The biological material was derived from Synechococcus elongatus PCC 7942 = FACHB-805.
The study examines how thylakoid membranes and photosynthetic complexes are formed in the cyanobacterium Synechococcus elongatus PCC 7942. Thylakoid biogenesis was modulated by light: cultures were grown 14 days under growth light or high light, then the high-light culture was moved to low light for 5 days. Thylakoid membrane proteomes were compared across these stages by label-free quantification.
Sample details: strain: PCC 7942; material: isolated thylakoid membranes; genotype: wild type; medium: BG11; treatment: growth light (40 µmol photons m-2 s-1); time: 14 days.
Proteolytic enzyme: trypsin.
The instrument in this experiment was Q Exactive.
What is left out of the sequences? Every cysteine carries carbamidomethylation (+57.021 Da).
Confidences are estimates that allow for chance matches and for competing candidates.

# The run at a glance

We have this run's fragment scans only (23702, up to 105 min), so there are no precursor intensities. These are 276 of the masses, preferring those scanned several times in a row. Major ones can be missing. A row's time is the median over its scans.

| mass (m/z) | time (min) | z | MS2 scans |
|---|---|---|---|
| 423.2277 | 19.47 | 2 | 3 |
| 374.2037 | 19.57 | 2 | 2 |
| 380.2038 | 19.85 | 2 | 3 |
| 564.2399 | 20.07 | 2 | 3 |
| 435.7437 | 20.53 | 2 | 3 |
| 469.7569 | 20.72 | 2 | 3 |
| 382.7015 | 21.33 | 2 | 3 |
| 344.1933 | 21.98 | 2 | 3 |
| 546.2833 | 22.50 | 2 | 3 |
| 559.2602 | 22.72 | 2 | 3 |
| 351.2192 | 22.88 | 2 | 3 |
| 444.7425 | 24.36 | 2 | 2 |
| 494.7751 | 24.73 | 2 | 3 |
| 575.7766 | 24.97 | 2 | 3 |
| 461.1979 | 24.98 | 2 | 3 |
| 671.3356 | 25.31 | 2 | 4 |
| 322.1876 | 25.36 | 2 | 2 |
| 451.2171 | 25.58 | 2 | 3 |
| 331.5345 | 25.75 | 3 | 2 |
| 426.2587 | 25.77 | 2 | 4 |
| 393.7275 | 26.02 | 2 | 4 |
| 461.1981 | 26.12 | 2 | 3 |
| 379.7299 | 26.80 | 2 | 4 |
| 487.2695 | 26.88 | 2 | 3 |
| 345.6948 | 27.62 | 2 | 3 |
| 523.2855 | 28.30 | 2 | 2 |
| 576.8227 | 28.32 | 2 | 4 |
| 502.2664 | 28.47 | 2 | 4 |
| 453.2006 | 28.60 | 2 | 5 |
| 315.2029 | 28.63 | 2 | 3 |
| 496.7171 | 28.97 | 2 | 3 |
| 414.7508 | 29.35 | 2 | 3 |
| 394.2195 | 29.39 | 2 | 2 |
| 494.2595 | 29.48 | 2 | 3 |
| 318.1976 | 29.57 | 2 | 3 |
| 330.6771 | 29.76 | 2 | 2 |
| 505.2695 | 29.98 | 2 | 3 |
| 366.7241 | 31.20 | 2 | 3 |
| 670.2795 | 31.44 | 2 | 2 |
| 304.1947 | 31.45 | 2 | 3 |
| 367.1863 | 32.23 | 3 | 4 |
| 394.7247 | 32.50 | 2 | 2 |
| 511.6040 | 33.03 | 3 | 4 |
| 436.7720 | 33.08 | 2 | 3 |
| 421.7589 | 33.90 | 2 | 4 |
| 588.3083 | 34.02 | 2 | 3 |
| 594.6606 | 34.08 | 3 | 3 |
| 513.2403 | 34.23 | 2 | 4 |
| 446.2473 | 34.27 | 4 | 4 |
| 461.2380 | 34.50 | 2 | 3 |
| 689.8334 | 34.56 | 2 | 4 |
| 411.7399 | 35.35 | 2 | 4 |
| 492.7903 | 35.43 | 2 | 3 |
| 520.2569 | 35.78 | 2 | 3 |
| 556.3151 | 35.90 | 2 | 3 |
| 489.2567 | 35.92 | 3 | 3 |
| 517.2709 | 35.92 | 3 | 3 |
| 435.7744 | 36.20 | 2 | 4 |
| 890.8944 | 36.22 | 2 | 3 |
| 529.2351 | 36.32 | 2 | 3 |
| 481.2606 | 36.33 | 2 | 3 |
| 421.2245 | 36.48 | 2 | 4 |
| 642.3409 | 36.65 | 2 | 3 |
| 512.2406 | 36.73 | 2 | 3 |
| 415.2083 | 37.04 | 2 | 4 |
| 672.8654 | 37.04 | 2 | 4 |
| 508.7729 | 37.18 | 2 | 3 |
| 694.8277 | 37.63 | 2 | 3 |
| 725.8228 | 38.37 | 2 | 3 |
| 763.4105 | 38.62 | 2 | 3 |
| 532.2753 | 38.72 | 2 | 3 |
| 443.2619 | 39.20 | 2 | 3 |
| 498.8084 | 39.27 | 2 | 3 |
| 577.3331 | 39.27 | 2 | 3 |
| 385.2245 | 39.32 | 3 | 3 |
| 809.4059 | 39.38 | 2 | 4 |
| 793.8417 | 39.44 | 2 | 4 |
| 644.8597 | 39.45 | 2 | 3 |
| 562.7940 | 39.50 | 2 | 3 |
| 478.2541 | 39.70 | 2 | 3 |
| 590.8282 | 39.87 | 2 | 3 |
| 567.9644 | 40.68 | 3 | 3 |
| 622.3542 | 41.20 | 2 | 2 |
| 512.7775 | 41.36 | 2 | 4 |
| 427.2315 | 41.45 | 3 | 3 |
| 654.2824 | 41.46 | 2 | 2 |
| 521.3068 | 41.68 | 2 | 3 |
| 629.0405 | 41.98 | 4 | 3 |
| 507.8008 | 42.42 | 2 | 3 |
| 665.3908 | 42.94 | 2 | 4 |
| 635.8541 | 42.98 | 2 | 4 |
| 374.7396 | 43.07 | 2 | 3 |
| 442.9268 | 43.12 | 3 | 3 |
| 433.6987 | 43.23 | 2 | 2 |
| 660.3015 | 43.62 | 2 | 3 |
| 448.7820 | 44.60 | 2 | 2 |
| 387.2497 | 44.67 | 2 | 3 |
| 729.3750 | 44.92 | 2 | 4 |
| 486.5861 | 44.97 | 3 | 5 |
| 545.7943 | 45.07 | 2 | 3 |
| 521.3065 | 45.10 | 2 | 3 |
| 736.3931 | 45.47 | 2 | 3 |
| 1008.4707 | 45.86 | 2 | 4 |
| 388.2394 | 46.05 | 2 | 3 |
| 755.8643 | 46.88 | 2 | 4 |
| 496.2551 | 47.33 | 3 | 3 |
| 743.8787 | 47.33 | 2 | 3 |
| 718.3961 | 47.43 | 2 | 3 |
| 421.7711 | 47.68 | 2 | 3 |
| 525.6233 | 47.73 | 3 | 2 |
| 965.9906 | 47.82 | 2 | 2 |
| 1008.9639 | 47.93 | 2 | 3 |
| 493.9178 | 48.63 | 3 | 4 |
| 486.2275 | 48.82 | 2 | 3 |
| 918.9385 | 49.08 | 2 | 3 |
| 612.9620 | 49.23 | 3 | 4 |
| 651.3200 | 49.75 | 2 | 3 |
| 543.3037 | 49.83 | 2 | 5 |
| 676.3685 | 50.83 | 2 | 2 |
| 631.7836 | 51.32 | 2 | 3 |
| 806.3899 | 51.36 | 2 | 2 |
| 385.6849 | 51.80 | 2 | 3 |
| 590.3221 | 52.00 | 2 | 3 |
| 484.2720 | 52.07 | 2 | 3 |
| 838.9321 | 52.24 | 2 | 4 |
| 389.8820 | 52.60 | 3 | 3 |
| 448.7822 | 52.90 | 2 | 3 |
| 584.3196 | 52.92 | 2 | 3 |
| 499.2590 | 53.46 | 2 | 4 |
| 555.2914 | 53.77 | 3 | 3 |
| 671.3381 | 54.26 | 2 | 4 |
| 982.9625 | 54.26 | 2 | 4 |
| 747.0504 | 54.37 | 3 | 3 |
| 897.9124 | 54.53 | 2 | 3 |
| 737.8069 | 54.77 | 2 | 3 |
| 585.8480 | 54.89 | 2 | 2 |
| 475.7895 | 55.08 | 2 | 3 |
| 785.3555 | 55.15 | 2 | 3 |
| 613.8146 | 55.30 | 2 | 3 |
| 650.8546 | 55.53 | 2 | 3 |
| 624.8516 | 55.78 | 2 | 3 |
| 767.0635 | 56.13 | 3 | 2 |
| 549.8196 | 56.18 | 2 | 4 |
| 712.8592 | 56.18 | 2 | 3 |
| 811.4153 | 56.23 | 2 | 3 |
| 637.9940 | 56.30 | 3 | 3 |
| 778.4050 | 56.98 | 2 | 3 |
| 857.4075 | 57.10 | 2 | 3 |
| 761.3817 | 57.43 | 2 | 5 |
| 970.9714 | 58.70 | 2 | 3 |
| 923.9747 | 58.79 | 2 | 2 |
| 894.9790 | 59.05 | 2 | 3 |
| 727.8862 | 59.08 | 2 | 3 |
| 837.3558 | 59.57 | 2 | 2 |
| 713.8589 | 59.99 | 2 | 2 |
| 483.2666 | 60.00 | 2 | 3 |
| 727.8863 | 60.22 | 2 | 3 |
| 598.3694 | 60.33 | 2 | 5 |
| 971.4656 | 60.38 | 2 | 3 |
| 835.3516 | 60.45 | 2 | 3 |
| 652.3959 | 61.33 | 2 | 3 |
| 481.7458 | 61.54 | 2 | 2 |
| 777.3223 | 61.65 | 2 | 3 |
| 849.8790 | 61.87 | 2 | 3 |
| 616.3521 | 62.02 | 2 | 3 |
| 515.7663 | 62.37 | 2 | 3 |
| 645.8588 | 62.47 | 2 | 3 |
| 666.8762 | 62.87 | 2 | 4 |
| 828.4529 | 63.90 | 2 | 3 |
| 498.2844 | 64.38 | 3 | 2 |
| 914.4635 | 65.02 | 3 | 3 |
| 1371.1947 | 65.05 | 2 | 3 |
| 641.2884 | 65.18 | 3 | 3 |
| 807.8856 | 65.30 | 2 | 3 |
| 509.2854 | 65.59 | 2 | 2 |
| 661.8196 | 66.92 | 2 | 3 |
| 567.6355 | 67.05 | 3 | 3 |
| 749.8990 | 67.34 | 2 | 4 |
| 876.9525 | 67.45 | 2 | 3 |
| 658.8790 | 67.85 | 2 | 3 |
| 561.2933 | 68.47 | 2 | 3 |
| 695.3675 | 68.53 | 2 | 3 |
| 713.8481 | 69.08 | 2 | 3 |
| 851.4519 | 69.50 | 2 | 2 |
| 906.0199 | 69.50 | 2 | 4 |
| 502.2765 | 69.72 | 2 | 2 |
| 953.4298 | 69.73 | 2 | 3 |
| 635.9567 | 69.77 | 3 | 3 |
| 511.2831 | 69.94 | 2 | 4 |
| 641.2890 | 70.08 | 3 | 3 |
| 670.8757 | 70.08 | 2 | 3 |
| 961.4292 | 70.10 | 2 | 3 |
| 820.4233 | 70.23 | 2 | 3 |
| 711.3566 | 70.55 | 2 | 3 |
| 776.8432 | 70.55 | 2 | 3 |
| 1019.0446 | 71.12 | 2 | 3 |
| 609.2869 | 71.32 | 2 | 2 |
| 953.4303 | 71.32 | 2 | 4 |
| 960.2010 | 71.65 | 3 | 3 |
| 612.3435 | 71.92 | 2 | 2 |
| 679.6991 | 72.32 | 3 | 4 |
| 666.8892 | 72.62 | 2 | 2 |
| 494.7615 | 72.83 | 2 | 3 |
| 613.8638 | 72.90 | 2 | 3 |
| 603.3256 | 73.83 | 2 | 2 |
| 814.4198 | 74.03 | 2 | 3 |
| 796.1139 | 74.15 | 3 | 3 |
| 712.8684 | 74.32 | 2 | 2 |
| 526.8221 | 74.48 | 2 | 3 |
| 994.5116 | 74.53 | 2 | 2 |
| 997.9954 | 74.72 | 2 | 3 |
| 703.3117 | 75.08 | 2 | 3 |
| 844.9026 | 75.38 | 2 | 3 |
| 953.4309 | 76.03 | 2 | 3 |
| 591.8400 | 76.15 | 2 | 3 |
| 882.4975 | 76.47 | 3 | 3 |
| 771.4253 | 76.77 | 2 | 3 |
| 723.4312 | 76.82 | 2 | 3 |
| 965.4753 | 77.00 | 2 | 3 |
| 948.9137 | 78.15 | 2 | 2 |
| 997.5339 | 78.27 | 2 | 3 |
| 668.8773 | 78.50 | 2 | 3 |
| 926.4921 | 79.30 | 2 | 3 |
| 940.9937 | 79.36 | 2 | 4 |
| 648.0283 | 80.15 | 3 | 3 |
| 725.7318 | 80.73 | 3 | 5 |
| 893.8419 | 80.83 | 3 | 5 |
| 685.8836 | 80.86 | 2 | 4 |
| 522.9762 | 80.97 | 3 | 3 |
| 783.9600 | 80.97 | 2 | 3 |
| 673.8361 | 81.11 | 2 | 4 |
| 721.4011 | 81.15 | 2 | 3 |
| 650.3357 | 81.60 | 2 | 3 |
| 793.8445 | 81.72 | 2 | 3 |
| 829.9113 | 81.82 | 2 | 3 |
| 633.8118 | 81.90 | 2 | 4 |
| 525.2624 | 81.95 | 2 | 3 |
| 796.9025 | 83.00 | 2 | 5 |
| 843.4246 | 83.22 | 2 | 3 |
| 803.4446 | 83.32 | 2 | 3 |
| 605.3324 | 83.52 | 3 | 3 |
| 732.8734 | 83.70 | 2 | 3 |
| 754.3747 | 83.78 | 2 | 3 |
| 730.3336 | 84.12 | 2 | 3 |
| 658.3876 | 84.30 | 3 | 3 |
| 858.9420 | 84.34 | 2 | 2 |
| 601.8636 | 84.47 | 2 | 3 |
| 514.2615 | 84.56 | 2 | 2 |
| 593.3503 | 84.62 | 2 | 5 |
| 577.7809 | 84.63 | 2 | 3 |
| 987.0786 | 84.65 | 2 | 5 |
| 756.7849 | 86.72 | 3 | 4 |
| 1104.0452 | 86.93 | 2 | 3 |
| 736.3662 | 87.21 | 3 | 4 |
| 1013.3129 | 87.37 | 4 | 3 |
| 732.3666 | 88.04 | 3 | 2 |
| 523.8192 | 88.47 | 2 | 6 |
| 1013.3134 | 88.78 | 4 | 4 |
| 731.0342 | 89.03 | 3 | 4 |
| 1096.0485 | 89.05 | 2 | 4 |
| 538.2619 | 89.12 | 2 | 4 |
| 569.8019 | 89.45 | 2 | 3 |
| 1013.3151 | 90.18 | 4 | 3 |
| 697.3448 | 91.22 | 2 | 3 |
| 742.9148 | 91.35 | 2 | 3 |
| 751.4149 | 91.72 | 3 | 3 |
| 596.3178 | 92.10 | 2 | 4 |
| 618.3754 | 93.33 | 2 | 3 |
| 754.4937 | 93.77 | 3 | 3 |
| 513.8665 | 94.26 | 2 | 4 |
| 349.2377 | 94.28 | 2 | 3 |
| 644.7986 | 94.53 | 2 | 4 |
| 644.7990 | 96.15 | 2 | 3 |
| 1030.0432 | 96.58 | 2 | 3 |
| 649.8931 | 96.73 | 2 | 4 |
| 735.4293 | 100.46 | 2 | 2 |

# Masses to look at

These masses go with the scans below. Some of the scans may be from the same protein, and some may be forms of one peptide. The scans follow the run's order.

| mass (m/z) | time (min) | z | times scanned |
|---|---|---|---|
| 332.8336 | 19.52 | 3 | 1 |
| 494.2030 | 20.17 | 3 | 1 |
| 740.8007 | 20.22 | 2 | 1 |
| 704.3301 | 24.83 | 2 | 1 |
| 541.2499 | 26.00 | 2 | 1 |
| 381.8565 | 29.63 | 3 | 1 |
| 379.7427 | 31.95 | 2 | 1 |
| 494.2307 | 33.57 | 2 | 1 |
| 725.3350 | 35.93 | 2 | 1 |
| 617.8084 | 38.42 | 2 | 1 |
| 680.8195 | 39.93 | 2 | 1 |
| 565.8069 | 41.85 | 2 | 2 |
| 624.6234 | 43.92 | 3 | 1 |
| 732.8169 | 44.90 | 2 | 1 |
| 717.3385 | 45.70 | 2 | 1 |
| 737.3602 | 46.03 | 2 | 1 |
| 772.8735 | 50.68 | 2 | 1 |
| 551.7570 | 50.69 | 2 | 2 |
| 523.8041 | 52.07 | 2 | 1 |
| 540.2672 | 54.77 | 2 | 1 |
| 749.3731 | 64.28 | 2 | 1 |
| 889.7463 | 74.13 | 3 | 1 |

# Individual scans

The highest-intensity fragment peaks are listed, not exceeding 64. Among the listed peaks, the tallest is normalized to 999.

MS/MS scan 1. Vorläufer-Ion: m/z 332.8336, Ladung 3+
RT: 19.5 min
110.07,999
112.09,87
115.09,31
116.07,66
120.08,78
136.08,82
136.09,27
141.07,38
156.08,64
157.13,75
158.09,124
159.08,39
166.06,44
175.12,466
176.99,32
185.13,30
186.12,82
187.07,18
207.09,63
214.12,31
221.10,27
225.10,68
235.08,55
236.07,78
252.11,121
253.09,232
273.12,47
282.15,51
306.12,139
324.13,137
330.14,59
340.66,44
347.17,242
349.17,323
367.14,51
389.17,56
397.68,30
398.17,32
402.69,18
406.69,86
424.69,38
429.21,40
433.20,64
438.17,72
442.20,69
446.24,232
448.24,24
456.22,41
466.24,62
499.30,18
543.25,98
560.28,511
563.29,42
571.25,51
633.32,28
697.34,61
Identified fragments: 110.07: immonium H | 112.09: immonium R-NH3 | 157.13: a2 | 158.09: y1-NH3 | 159.08: int(AD-CO) | 175.12: y1 | 185.13: b2 | 186.12: int(NV-CO) | 187.07: int(AD) | 214.12: int(NV) | 225.10: int(DH-CO) | 252.11: int(HN) | 253.09: int(DH) | 273.12: y2-NH3 | 324.13: int(ADH) | 330.14: y3-NH3 | 340.66: y6-NH3++ | 347.17: y3 | 349.17: y6++ | 367.14: int(DHN) | 397.68: y7-H2O++ | 398.17: y7-NH3++ | 402.69: b8-H2O++ | 406.69: y7++ | 429.21: y4-NH3 | 433.20: y8-H2O++ | 438.17: int(ADHN) | 442.20: y8++ | 446.24: y4 | 543.25: y5-NH3 | 560.28: y5 | 697.34: y6
Matches:
* LADHNVGDR (confidence 99%)
Protein: Cytochrome b6-f complex iron-sulfur subunit (petC, Q31NV7)

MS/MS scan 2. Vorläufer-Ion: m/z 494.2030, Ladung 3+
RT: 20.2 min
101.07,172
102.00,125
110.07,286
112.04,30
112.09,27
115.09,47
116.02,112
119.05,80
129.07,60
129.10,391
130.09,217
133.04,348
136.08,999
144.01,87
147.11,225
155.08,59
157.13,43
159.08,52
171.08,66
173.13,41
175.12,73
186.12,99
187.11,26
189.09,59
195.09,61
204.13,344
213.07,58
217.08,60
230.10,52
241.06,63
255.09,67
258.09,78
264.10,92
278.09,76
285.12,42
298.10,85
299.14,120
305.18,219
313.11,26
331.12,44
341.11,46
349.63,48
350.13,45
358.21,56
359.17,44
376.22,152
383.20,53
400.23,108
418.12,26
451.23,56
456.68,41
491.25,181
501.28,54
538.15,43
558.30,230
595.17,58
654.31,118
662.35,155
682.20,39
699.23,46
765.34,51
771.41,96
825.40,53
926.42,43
Identified fragments: 101.07: immonium Q | 110.07: immonium H | 129.10: y1-H2O | 130.09: y1-NH3 | 133.04: a1 | 136.08: immonium Y | 147.11: y1 | 159.08: int(TG) | 186.12: y2-H2O | 187.11: y2-NH3 | 195.09: int(HG) | 204.13: y2 | 230.10: a2 | 258.09: b2 | 278.09: b4++ | 298.10: int(CH) | 305.18: y3 | 341.11: b6-H2O++ | 350.13: int(YDA) | 358.21: y4-H2O | 376.22: y4 | 418.12: b3 | 491.25: y5 | 654.31: y6 | 699.23: b6 | 765.34: y7-NH3 | 926.42: y9
Matches:
* CPCHGSQYDATGK (confidence 99%)
Protein: Cytochrome b6-f complex iron-sulfur subunit (petC, Q31NV7)

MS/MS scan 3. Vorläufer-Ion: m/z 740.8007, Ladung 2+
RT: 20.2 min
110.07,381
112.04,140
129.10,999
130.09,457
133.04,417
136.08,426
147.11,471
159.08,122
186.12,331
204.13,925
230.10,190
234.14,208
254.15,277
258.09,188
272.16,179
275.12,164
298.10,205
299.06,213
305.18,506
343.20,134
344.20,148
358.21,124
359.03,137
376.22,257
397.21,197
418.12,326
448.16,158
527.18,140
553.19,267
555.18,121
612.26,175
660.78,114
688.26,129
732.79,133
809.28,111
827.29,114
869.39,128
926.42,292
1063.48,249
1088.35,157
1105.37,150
Same neutral mass as scan 2, in a different charge state and at about the same time. The peaks in common include scan 2's b2, b3, y1, y2, y3, y4 and y9.
Identified fragments: 110.07: immonium H | 129.10: y1-H2O | 130.09: y1-NH3 | 133.04: a1 | 136.08: immonium Y | 147.11: y1 | 159.08: int(TG) | 186.12: y2-H2O | 204.13: y2 | 230.10: a2 | 258.09: b2 | 298.10: int(CH) | 305.18: y3 | 358.21: y4-H2O | 376.22: y4 | 418.12: b3 | 527.18: a4 | 553.19: b9++ | 555.18: b4 | 612.26: y11++ | 660.78: y12++ | 809.28: b7-H2O | 827.29: b7 | 869.39: y8 | 926.42: y9 | 1063.48: y10 | 1088.35: b9-NH3 | 1105.37: b9
Matches:
* CPCHGSQYDATGK (confidence 99%)
Protein: Cytochrome b6-f complex iron-sulfur subunit (petC, Q31NV7)

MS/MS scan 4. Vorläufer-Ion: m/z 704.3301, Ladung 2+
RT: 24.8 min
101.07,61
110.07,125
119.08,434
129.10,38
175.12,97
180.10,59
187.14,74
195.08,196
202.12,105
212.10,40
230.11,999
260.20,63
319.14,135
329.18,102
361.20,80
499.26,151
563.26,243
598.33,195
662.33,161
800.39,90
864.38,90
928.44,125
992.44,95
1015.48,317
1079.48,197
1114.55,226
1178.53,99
Identified fragments: 101.07: immonium Q | 175.12: y1 | 202.12: a2 | 212.10: b2-H2O | 230.11: b2 | 329.18: b3 | 499.26: y5-CH4SO | 563.26: y5 | 598.33: y6-CH4SO | 662.33: y6 | 800.39: y8-CH4SO | 864.38: y8 | 928.44: y10-CH4SO | 992.44: y10 | 1015.48: y11-CH4SO | 1079.48: y11 | 1114.55: y12-CH4SO | 1178.53: y12
Matches:
* TQVSGASDVPSM[Oxidation]GR (confidence 99%)
Protein: Cytochrome b6-f complex iron-sulfur subunit (petC, Q31NV7)

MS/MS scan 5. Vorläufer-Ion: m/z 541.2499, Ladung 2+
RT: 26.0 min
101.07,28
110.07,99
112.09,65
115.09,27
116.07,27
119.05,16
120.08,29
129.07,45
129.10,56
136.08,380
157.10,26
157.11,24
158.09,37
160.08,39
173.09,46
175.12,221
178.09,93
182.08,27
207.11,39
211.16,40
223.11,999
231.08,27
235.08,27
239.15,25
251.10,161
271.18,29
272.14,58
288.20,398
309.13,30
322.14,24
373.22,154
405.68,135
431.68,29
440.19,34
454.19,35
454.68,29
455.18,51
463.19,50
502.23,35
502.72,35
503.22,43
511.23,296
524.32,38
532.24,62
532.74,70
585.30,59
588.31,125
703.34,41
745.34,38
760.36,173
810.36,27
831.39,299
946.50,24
Identified fragments: 101.07: int(AG-CO) | 112.09: immonium R-NH3 | 129.07: int(AG) | 136.08: immonium Y | 157.11: y1-H2O | 158.09: y1-NH3 | 175.12: y1 | 223.11: a2 | 251.10: b2 | 271.18: y2-NH3 | 288.20: y2 | 322.14: b3 | 532.24: precursor-H2O++ | 532.74: precursor-NH3++ | 588.31: y5 | 703.34: y6 | 760.36: y7 | 831.39: y8
Matches:
* SYAGDNADLR (confidence 99%)
Protein: CO2 hydration protein (chpY, Q8VPV7)

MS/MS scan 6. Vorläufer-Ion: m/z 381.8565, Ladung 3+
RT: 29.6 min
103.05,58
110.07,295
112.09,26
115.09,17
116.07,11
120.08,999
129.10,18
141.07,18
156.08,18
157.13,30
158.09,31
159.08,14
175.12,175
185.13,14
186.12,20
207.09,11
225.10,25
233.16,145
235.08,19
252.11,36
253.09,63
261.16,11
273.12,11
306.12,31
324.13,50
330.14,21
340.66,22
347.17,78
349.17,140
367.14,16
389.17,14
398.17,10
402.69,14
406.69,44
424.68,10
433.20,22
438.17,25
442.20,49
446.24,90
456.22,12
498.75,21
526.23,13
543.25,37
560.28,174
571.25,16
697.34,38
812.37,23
Against scan 1, this peptide measures about 147.07 Da heavier. Shared peaks include scan 1's y1, y3, y4, y5, y6, y6++, y7++ and y8++.
Identified fragments: 110.07: immonium H | 112.09: immonium R-NH3 | 120.08: immonium F | 157.13: int(LA-CO) | 158.09: y1-NH3 | 175.12: y1 | 185.13: int(LA) | 225.10: int(DH-CO) | 233.16: a2 | 252.11: int(HN) | 253.09: int(DH) | 261.16: b2 | 273.12: y2-NH3 | 324.13: int(ADH) | 330.14: y3-NH3 | 340.66: b6-H2O++ | 347.17: y3 | 349.17: y6++ | 367.14: int(DHN) | 398.17: y7-NH3++ | 406.69: y7++ | 433.20: y8-H2O++ | 438.17: int(ADHN) | 442.20: y8++ | 446.24: y4 | 498.75: y9++ | 543.25: y5-NH3 | 560.28: y5 | 697.34: y6 | 812.37: y7
Matches:
* FLADHNVGDR (confidence 99%)
Protein: Cytochrome b6-f complex iron-sulfur subunit (petC, Q31NV7)

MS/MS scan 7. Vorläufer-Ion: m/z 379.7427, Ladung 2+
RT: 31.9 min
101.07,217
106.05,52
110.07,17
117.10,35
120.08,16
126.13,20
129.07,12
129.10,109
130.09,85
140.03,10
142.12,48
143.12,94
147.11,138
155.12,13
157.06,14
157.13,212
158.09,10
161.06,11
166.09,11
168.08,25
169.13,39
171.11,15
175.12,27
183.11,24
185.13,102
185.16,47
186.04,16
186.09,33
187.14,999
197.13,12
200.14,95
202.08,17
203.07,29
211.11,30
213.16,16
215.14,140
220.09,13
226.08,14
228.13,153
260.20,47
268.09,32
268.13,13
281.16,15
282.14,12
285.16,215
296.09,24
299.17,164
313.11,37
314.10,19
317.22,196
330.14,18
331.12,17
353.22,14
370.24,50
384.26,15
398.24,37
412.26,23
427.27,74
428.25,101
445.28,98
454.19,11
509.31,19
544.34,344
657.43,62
Identified fragments: 101.07: immonium Q | 129.10: y1-H2O | 130.09: y1-NH3 | 143.12: int(GL-CO) | 147.11: y1 | 158.09: int(QG-CO) | 171.11: int(GL) | 185.16: int(LV-CO) | 186.09: int(QG) | 187.14: a2 | 197.13: b2-H2O | 200.14: int(VQ-CO) | 213.16: int(LV) | 215.14: b2 | 228.13: int(VQ) | 260.20: y2 | 285.16: int(VQG) | 299.17: int(QGL) | 317.22: y3 | 398.24: int(LVQG) | 427.27: y4-H2O | 428.25: y4-NH3 | 445.28: y4 | 544.34: y5 | 657.43: y6
Matches:
* TLVQGLK (confidence 99%)
Protein: Cytochrome b6-f complex iron-sulfur subunit (petC, Q31NV7)

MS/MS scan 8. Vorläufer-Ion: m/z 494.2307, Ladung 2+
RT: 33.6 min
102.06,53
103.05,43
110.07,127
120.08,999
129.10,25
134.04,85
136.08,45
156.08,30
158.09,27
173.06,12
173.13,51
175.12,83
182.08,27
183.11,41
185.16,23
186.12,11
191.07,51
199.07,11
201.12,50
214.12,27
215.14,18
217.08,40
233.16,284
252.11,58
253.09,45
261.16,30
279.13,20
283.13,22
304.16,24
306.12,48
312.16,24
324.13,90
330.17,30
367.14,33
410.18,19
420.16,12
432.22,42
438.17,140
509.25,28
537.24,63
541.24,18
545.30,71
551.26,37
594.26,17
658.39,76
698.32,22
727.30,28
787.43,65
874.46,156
Against scan 6, this peptide measures about 156.10 Da lighter. Recurring here: that scan's b2. Shifted by that mass: that scan's y3 to 191.07 (y2 here), y6 to 541.24 (y5 here).
Identified fragments: 110.07: immonium H | 120.08: immonium F | 134.04: y1 | 173.06: y2-H2O | 186.12: int(NV-CO) | 191.07: y2 | 214.12: int(NV) | 233.16: a2 | 252.11: int(HN) | 253.09: int(DH) | 261.16: b2 | 324.13: int(ADH) | 367.14: int(DHN) | 438.17: int(ADHN) | 541.24: y5 | 698.32: b6 | 727.30: y7
Matches:
* FLADHNVGD (confidence 65%)
Protein: Cytochrome b6-f complex iron-sulfur subunit (petC, Q31NV7), if the peptide is right

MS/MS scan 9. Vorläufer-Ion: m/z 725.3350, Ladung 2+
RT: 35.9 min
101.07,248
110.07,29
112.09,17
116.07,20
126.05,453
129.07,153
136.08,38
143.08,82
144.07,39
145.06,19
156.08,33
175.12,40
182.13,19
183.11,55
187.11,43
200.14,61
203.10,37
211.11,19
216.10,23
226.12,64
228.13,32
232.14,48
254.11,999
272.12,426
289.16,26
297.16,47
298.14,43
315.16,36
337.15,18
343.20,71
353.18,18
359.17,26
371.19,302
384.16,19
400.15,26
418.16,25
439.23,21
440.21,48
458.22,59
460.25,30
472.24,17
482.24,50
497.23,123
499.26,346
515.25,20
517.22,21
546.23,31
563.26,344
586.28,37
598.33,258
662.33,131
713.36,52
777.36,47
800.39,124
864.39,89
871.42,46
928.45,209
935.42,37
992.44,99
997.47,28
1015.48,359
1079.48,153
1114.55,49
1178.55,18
Compared with scan 4, this peptide measures about 42.01 Da heavier. Shared peaks include scan 4's y1, y5, y6, y8, y10, y11 and y12. Moved by the same mass: that scan's b2 to 272.12, b3 to 371.19.
Identified fragments: 101.07: immonium Q | 112.09: immonium R-NH3 | 116.07: a1 | 129.07: int(GA) | 144.07: b1 | 145.06: int(SG) | 175.12: y1 | 187.11: int(VS) | 200.14: int(QV-CO) | 216.10: int(SGA) | 228.13: int(QV) | 232.14: y2 | 254.11: b2-H2O | 272.12: b2 | 297.16: int(QVS-H2O) | 315.16: int(QVS) | 343.20: a3 | 353.18: b3-H2O | 371.19: b3 | 440.21: b4-H2O | 458.22: b4 | 497.23: b5-H2O | 499.26: y5-CH4SO | 515.25: b5 | 546.23: y5-NH3 | 563.26: y5 | 586.28: b6 | 598.33: y6-CH4SO | 662.33: y6 | 713.36: y7-CH4SO | 777.36: y7 | 800.39: y8-CH4SO | 864.39: y8 | 871.42: y9-CH4SO | 928.45: y10-CH4SO | 935.42: y9 | 992.44: y10 | 1015.48: y11-CH4SO | 1079.48: y11 | 1114.55: y12-CH4SO | 1178.55: y12
Matches:
* [Acetyl]-TQVSGASDVPSM[Oxidation]GR (confidence 99%)
Protein: Cytochrome b6-f complex iron-sulfur subunit (petC, Q31NV7)

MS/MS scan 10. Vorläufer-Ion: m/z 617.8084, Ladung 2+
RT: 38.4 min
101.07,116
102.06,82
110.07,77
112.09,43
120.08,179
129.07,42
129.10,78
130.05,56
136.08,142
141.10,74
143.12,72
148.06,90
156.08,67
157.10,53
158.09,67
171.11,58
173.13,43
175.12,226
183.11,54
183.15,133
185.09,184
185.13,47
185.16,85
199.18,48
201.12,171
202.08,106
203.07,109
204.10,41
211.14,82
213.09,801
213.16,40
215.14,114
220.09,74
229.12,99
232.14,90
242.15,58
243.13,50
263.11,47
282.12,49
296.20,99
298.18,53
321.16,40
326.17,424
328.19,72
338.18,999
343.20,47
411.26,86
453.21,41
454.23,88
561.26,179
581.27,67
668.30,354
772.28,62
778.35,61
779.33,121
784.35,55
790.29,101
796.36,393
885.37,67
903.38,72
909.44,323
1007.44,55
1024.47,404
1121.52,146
Identified fragments: 101.07: immonium Q | 112.09: immonium R-NH3 | 136.08: immonium Y | 158.09: y1-NH3 | 175.12: y1 | 183.15: a2 | 185.09: int(PD-CO) | 201.12: int(DI-CO) | 211.14: b2 | 213.09: int(PD) | 229.12: int(DI) | 242.15: int(IQ) | 298.18: a3 | 321.16: y2-NH3 | 326.17: b3 | 338.18: y2 | 453.21: y3 | 454.23: int(PDIQ) | 561.26: y9++ | 581.27: y4 | 668.30: y5 | 778.35: y6-H2O | 779.33: y6-NH3 | 796.36: y6 | 909.44: y7 | 1007.44: y8-NH3 | 1024.47: y8 | 1121.52: y9
Matches:
* LPDIQSQDYR (confidence 99%)
Protein: CO2 hydration protein (chpY, Q8VPV7)

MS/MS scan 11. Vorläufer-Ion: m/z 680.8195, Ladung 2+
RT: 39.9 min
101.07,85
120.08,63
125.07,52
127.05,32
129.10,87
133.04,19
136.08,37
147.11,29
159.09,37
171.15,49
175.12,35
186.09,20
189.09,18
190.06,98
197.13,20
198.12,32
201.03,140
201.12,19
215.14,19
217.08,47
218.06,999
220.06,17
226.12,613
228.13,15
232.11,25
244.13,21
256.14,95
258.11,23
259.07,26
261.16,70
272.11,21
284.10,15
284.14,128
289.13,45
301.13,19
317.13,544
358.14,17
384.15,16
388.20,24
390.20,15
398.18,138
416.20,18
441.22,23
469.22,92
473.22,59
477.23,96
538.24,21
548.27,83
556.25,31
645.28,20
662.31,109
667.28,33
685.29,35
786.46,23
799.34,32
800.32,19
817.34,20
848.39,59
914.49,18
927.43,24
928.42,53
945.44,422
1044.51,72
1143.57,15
Identified fragments: 129.10: y1-H2O | 133.04: immonium C(cam) | 147.11: y1 | 159.09: immonium W | 186.09: int(NA) | 189.09: int(SE-CO) | 190.06: a2 | 197.13: int(VP) | 217.08: int(SE) | 218.06: b2 | 244.13: y2-NH3 | 256.14: int(PW-CO) | 261.16: y2 | 284.14: int(PW) | 289.13: a3 | 301.13: int(WN) | 317.13: b3 | 388.20: a4 | 390.20: y3 | 398.18: b4-H2O | 416.20: b4 | 469.22: int(PWNA) | 473.22: y8++ | 477.23: y4 | 548.27: y5 | 556.25: int(PWNAS) | 645.28: y6-NH3 | 662.31: y6 | 685.29: int(PWNASE) | 848.39: y7 | 927.43: y8-H2O | 928.42: y8-NH3 | 945.44: y8 | 1044.51: y9 | 1143.57: y10
Matches:
* GCVVPWNASENK (confidence 99%)
Protein: Cytochrome b6-f complex iron-sulfur subunit (petC, Q31NV7)

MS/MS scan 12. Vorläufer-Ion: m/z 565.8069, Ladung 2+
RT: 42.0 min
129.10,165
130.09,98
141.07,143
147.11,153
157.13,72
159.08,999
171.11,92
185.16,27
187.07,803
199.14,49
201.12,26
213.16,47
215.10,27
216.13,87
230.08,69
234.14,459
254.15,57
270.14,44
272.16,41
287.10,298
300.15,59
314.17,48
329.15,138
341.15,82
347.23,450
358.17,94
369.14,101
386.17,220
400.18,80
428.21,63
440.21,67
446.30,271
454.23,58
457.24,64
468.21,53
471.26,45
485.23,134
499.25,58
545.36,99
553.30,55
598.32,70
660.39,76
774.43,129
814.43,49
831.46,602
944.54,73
Identified fragments: 129.10: y1-H2O | 130.09: y1-NH3 | 147.11: y1 | 159.08: a2 | 171.11: int(LG) | 185.16: int(VL-CO) | 187.07: b2 | 199.14: int(VV) | 201.12: int(LS) | 213.16: int(VL) | 215.10: int(DV) | 216.13: y2-H2O | 230.08: int(ND) | 234.14: y2 | 272.16: a3 | 287.10: int(GND) | 300.15: b3 | 314.17: int(DVV) | 329.15: int(NDV) | 347.23: y3 | 386.17: int(GNDV) | 400.18: int(LGND) | 428.21: int(NDVV) | 446.30: y4 | 545.36: y5 | 660.39: y6 | 774.43: y7 | 814.43: y8-NH3 | 831.46: y8 | 944.54: y9
Matches:
* DALGNDVVLSK (confidence 99%)
Protein: Cytochrome b6-f complex iron-sulfur subunit (petC, Q31NV7)

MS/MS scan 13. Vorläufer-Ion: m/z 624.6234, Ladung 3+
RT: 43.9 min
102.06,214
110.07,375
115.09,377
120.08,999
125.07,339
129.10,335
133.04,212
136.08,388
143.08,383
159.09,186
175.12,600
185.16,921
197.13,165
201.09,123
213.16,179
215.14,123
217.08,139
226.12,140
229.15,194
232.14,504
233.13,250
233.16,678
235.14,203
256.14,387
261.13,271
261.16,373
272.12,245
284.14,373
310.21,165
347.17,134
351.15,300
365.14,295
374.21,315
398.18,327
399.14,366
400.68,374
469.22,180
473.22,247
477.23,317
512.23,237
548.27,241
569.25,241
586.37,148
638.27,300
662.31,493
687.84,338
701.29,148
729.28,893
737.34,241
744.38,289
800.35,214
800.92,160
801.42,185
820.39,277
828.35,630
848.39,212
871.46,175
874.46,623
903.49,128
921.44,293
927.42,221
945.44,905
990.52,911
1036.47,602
Relative to scan 11, this peptide measures about 511.22 Da heavier. The peaks in common include scan 11's y2, y4, y5, y6, y7, y8 and y8++. Shifted by that mass: that scan's b2 to 729.28 (b6 here), b3 to 828.35 (b7 here), b4 to 927.42 (b8 here).
Identified fragments: 102.06: immonium E | 110.07: immonium H | 129.10: y1-H2O | 133.04: a1 | 159.09: immonium W | 261.16: y2 | 365.14: b6++ | 398.18: int(PWN) | 399.14: b3 | 469.22: int(PWNA) | 473.22: y8++ | 477.23: y4 | 512.23: b4 | 548.27: y5 | 569.25: b5 | 662.31: y6 | 701.29: a6 | 729.28: b6 | 800.35: a7 | 828.35: b7 | 848.39: y7 | 927.42: b8 | 945.44: y8
Matches:
* CTHLGCVVPWNASENK (confidence 99%)
Protein: Cytochrome b6-f complex iron-sulfur subunit (petC, Q31NV7)

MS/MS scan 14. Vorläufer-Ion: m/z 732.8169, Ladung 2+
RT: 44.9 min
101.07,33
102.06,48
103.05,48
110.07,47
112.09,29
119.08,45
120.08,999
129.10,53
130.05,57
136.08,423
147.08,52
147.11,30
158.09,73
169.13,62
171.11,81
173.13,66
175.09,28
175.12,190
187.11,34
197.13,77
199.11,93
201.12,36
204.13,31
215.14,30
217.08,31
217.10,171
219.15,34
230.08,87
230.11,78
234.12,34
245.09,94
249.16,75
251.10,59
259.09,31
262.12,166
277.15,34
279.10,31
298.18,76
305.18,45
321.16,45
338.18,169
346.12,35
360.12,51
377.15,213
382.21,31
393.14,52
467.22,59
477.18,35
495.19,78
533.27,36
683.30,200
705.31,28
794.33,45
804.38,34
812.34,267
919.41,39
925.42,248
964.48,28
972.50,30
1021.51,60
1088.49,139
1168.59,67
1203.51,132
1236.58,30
Identified fragments: 102.06: immonium E | 112.09: immonium R-NH3 | 120.08: immonium F | 136.08: immonium Y | 158.09: y1-NH3 | 175.12: y1 | 217.08: int(ES) | 230.08: int(ND) | 234.12: a2 | 245.09: b2-NH3 | 249.16: int(YL-CO) | 251.10: int(DY-CO) | 259.09: int(EE) | 262.12: b2 | 277.15: int(YL) | 279.10: int(DY) | 321.16: y2-NH3 | 338.18: y2 | 346.12: int(ESE) | 360.12: b3-NH3 | 377.15: b3 | 393.14: int(NDY) | 467.22: y3 | 683.30: y5 | 794.33: y6-H2O | 812.34: y6 | 925.42: y7 | 1088.49: y8 | 1203.51: y9
Matches:
* FNDYLESEEYR (confidence 99%)
Protein: CO2 hydration protein (chpY, Q8VPV7)

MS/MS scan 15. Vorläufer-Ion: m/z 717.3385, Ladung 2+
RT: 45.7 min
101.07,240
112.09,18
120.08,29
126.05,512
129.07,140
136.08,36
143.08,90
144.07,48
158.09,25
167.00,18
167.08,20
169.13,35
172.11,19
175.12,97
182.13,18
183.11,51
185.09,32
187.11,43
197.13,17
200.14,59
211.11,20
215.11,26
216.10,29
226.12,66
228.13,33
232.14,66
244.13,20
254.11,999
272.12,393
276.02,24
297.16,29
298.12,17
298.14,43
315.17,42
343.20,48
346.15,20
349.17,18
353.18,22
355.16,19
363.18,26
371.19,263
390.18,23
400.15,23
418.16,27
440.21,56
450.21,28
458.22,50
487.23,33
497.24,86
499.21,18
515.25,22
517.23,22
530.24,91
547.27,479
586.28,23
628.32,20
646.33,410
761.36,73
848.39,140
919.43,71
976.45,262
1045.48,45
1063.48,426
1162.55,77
Compared with scan 9, this peptide measures about 15.99 Da lighter. The peaks in common include that scan's b1, b2, b3, b4, b5, b6, y1 and y2. Shifted by that mass: scan 9's y5 to 547.27, y6 to 646.33, y7 to 761.36, y8 to 848.39, y9 to 919.43.
Identified fragments: 101.07: immonium Q | 112.09: immonium R-NH3 | 129.07: int(GA) | 144.07: b1 | 158.09: y1-NH3 | 167.08: int(PS-H2O) | 169.13: int(VP-CO) | 175.12: y1 | 185.09: int(PS) | 187.11: int(VS) | 197.13: int(VP) | 200.14: int(QV-CO) | 215.11: y2-NH3 | 216.10: int(SGA) | 228.13: int(QV) | 232.14: y2 | 244.13: a2 | 254.11: b2-H2O | 272.12: b2 | 297.16: int(QVS-H2O) | 315.17: int(QVS) | 343.20: a3 | 346.15: y3-NH3 | 353.18: b3-H2O | 363.18: y3 | 371.19: b3 | 440.21: b4-H2O | 450.21: y4 | 458.22: b4 | 497.24: b5-H2O | 515.25: b5 | 530.24: y5-NH3 | 547.27: y5 | 586.28: b6 | 628.32: y6-H2O | 646.33: y6 | 761.36: y7 | 848.39: y8 | 919.43: y9 | 976.45: y10 | 1045.48: y11-H2O | 1063.48: y11 | 1162.55: y12
Matches:
* [Acetyl]-TQVSGASDVPSMGR (confidence 99%)
Protein: Cytochrome b6-f complex iron-sulfur subunit (petC, Q31NV7)

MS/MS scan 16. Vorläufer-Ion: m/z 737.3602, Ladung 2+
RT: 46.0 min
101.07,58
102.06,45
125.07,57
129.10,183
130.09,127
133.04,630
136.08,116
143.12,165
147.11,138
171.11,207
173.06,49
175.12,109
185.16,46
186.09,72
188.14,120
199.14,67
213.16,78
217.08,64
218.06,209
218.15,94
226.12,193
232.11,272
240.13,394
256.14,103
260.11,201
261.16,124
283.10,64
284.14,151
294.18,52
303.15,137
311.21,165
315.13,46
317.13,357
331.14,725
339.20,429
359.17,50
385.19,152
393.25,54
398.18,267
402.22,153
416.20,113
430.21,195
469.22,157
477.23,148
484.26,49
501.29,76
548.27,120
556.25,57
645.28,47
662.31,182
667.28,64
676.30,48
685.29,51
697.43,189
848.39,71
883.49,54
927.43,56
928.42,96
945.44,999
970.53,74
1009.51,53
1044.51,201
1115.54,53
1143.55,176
Against scan 11, this peptide measures about 113.08 Da heavier. The peaks in common include scan 11's y1, y2, y4, y5, y6, y7, y8 and y9. Moved by the same mass: that scan's b2 to 331.14 (b3 here), b3 to 430.21 (b4 here).
Identified fragments: 102.06: immonium E | 129.10: y1-H2O | 130.09: y1-NH3 | 133.04: immonium C(cam) | 143.12: a2 | 147.11: y1 | 171.11: b2 | 261.16: y2 | 303.15: a3 | 317.13: int(GCV) | 331.14: b3 | 359.17: int(CVV) | 398.18: int(PWN) | 402.22: a4 | 416.20: int(GCVV) | 430.21: b4 | 469.22: int(PWNA) | 477.23: y4 | 548.27: y5 | 556.25: int(PWNAS) | 645.28: y6-NH3 | 662.31: y6 | 685.29: int(PWNASE) | 848.39: y7 | 927.43: y8-H2O | 928.42: y8-NH3 | 945.44: y8 | 1044.51: y9
Matches:
* LGCVVPWNASENK (confidence 99%)
Protein: Cytochrome b6-f complex iron-sulfur subunit (petC, Q31NV7)

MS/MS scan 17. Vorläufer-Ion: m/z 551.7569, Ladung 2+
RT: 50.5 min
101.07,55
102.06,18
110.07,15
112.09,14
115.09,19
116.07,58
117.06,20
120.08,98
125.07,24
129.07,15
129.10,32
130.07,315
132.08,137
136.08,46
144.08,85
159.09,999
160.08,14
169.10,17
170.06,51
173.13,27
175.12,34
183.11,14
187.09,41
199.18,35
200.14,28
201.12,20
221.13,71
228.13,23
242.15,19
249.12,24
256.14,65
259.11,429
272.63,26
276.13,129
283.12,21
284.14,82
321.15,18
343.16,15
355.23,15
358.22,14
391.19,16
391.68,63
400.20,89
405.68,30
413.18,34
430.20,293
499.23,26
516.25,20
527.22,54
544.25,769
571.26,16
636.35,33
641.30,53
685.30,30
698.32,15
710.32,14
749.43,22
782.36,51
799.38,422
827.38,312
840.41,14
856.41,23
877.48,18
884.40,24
Identified fragments: 112.09: immonium R-NH3 | 159.09: immonium W | 256.14: int(PW-CO) | 272.63: b5++ | 276.13: y2 | 284.14: int(PW) | 321.15: b6++ | 405.68: b7-NH3++ | 413.18: b4-NH3 | 430.20: b4 | 516.25: a5 | 527.22: b5-NH3 | 544.25: b5 | 641.30: b6 | 799.38: a7 | 827.38: b7
Matches:
* RTGDNPWWA (confidence 95%)
Protein: Cytochrome b6-f complex iron-sulfur subunit (petC, Q31NV7)

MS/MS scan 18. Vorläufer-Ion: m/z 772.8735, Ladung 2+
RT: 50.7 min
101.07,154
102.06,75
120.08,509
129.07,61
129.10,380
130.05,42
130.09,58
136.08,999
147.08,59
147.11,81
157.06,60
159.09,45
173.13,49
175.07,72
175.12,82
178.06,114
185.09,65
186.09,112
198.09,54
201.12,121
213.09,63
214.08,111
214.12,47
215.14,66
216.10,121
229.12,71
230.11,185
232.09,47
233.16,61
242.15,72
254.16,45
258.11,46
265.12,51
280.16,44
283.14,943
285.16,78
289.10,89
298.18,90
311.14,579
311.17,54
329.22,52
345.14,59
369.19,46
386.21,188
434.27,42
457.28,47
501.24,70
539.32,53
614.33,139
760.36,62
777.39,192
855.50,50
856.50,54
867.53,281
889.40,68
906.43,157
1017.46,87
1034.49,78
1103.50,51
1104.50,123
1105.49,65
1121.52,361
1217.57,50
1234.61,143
Identified fragments: 101.07: immonium Q | 102.06: immonium E | 120.08: immonium F | 136.08: immonium Y | 173.13: int(IS-CO) | 198.09: int(SQ-H2O) | 201.12: int(IS) | 213.09: y2-NH3 | 216.10: int(SQ) | 229.12: int(LD) | 230.11: y2 | 254.16: int(RP) | 258.11: int(QE) | 283.14: a2 | 311.14: b2 | 345.14: int(SQE) | 369.19: y3-NH3 | 386.21: y3 | 501.24: y4 | 614.33: y5 | 760.36: y6-NH3 | 777.39: y6 | 889.40: y7-NH3 | 906.43: y7 | 1017.46: y8-NH3 | 1034.49: y8 | 1103.50: y9-H2O | 1104.50: y9-NH3 | 1121.52: y9 | 1217.57: y10-NH3 | 1234.61: y10
Matches:
* YFISQEYLDRPN (confidence 99%)
Protein: CO2 hydration protein (chpY, Q8VPV7)

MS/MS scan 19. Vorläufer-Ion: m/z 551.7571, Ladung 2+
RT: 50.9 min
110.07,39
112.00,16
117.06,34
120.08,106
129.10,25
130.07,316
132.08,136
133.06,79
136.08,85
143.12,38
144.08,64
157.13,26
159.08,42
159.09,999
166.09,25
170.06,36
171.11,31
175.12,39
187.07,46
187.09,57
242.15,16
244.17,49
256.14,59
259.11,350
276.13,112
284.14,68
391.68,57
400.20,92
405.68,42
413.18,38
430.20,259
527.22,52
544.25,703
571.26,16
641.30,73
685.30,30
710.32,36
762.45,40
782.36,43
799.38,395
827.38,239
Same precursor as scan 17 and at about the same time. The peaks in common include that scan's b4, b5, b6, b7 and y2.
Identified fragments: 159.08: int(TG) | 159.09: immonium W | 256.14: int(PW-CO) | 276.13: y2 | 284.14: int(PW) | 405.68: b7-NH3++ | 413.18: b4-NH3 | 430.20: b4 | 527.22: b5-NH3 | 544.25: b5 | 641.30: b6 | 799.38: a7 | 827.38: b7
Matches:
* RTGDNPWWA (confidence 98%)
Protein: Cytochrome b6-f complex iron-sulfur subunit (petC, Q31NV7)

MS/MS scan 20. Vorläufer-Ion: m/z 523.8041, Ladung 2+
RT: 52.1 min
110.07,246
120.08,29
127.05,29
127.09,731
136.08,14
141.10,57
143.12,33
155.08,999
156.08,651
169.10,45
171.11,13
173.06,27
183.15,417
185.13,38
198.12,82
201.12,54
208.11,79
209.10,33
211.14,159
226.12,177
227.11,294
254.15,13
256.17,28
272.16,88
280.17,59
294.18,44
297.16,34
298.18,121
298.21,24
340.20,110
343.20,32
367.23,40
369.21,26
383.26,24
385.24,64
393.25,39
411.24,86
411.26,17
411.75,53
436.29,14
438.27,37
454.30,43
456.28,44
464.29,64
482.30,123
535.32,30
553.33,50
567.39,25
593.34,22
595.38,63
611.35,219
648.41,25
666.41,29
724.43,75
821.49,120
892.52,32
Identified fragments: 110.07: immonium H | 127.09: a2 | 141.10: int(PA-CO) | 155.08: b2 | 156.08: y1 | 169.10: int(PA) | 183.15: int(PL-CO) | 185.13: int(LA) | 198.12: a3 | 201.12: int(LS) | 208.11: b3-H2O | 209.10: y2-H2O | 211.14: int(PL) | 226.12: b3 | 227.11: y2 | 254.15: int(SLA-H2O) | 256.17: int(ALA) | 272.16: int(SLA) | 280.17: int(PLS-H2O) | 298.18: int(PLS) | 298.21: int(LAL) | 340.20: y3 | 369.21: int(APLS) | 385.24: int(LSLA) | 411.24: y4 | 411.26: int(PLSL) | 482.30: int(PLSLA) | 593.34: y6-H2O | 595.38: int(PLSLAL) | 611.35: y6 | 724.43: y7 | 821.49: y8 | 892.52: y9
Matches:
* GPAPLSLALAH (confidence 99%)
Protein: Cytochrome b6-f complex iron-sulfur subunit (petC, Q31NV7)

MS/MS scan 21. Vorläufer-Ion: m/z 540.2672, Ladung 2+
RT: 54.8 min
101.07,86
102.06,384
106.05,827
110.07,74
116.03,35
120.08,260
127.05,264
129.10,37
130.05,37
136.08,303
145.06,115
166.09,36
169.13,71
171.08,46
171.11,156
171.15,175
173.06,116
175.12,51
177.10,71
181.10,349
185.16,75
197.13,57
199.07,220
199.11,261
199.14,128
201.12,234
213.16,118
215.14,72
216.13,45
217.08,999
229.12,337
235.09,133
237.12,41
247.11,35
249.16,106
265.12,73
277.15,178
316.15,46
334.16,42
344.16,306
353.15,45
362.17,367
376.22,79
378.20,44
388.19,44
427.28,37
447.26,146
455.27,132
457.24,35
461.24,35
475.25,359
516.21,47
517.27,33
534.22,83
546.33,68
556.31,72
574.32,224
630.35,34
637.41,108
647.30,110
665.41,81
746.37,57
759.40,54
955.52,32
Identified fragments: 102.06: immonium E | 106.05: y1 | 136.08: immonium Y | 145.06: a2 | 173.06: b2 | 217.08: y2-H2O | 235.09: y2 | 316.15: y3-H2O | 334.16: y3 | 344.16: int(PTY-H2O) | 353.15: b4-H2O | 362.17: int(PTY) | 376.22: int(YLV) | 378.20: int(TYL) | 475.25: int(PTYL) | 516.21: b5-H2O | 534.22: b5 | 574.32: int(PTYLV) | 647.30: b6 | 746.37: b7
Matches:
* GDPTYLVVES (confidence 99%)
Protein: Cytochrome b6-f complex iron-sulfur subunit (petC, Q31NV7)

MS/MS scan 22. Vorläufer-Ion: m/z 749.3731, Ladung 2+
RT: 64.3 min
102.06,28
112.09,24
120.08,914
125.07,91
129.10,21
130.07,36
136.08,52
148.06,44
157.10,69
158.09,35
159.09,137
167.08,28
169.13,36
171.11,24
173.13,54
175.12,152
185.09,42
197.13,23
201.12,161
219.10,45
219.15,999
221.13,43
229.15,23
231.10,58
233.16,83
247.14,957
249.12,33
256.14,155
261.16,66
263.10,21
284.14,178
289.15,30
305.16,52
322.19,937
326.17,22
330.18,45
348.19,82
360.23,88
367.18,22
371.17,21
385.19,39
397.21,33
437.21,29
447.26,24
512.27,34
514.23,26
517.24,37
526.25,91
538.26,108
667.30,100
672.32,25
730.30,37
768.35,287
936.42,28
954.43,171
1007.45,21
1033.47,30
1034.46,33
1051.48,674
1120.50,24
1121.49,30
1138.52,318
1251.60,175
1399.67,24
Identified fragments: 102.06: immonium E | 112.09: immonium R-NH3 | 120.08: immonium F | 157.10: int(SP-CO) | 158.09: y1-NH3 | 159.09: immonium W | 167.08: int(SP-H2O) | 173.13: int(LS-CO) | 175.12: y1 | 185.09: int(SP) | 201.12: int(LS) | 219.15: a2 | 231.10: int(TE) | 233.16: int(FL-CO) | 247.14: b2 | 256.14: int(PW-CO) | 261.16: int(FL) | 263.10: int(DF) | 284.14: int(PW) | 305.16: y2-NH3 | 322.19: y2 | 330.18: int(FLS-H2O) | 348.19: int(FLS) | 360.23: b3 | 367.18: int(PWT-H2O) | 371.17: int(SPW) | 385.19: int(PWT) | 437.21: y3 | 447.26: b4 | 514.23: int(PWTE) | 517.24: y8-H2O++ | 526.25: y8++ | 538.26: y4 | 667.30: y5 | 730.30: int(PWTETD) | 768.35: y6 | 936.42: y7-H2O | 954.43: y7 | 1033.47: y8-H2O | 1034.46: y8-NH3 | 1051.48: y8 | 1120.50: y9-H2O | 1121.49: y9-NH3 | 1138.52: y9 | 1251.60: y10
Matches:
* VFLSPWTETDFR (confidence 99%)
Protein: Cytochrome b6-f complex iron-sulfur subunit (petC, Q31NV7)

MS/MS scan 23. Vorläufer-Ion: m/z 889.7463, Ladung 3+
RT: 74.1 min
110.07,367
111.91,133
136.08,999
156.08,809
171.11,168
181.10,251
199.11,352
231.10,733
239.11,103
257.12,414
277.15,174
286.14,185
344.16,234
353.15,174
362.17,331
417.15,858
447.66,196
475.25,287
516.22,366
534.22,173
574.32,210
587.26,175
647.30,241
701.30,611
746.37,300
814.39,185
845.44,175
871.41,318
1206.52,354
Compared with scan 21, the neutral mass is about 1587.70 Da heavier. Shared peaks include scan 21's b5, b6 and b7.
Identified fragments: 110.07: immonium H | 136.08: immonium Y | 156.08: y1 | 171.11: int(IG) | 181.10: int(PT-H2O) | 199.11: int(PT) | 239.11: y2-H2O | 257.12: y2 | 277.15: int(YL) | 286.14: int(IGD) | 344.16: int(PTY-H2O) | 353.15: b4-H2O | 362.17: int(PTY) | 417.15: y3 | 475.25: int(PTYL) | 516.22: y4 | 534.22: b5 | 574.32: int(PTYLV) | 587.26: y5 | 647.30: b6 | 701.30: y6 | 746.37: b7 | 814.39: y7 | 845.44: b8 | 871.41: y8 | 1206.52: y11
Matches:
* GDPTYLVVESSEAIGDYGINAVCTH (confidence 99%)
Protein: Cytochrome b6-f complex iron-sulfur subunit (petC, Q31NV7)

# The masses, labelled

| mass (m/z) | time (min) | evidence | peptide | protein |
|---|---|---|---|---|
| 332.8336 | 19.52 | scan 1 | LADHNVGDR | petC |
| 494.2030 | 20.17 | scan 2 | CPCHGSQYDATGK | petC |
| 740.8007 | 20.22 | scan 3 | CPCHGSQYDATGK | petC |
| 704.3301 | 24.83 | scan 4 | TQVSGASDVPSM[Oxidation]GR | petC |
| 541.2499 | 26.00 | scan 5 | SYAGDNADLR | chpY |
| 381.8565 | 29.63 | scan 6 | FLADHNVGDR | petC |
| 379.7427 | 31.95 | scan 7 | TLVQGLK | petC |
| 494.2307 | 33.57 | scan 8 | FLADHNVGD (uncertain) | petC, if the peptide is right |
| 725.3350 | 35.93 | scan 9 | [Acetyl]-TQVSGASDVPSM[Oxidation]GR | petC |
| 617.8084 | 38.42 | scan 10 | LPDIQSQDYR | chpY |
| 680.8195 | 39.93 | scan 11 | GCVVPWNASENK | petC |
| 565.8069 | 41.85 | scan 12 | DALGNDVVLSK | petC |
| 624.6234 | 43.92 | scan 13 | CTHLGCVVPWNASENK | petC |
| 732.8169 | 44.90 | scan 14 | FNDYLESEEYR | chpY |
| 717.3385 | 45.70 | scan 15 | [Acetyl]-TQVSGASDVPSMGR | petC |
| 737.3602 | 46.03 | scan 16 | LGCVVPWNASENK | petC |
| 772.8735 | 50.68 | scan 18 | YFISQEYLDRPN | chpY |
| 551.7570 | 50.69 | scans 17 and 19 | RTGDNPWWA | petC |
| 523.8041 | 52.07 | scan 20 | GPAPLSLALAH | petC |
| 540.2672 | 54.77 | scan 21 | GDPTYLVVES | petC |
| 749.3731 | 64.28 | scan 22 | VFLSPWTETDFR | petC |
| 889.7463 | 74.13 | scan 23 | GDPTYLVVESSEAIGDYGINAVCTH | petC |

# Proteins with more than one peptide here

- Scans 1, 2, 3, 4, 6, 7, 9, 11, 12, 13, 15, 16, 17, 19, 20, 21, 22 and 23: 14 peptides of Cytochrome b6-f complex iron-sulfur subunit (petC, Q31NV7). These scans cover residues 2-15, 58-123, 126-138, 142-152 and 160-179 of its 179 residues. Scan 8 may belong here too.
- Scans 5, 10, 14 and 18: 4 peptides of CO2 hydration protein (chpY, Q8VPV7). These scans cover residues 76-97, 156-166 and 421-430 of its 430 residues.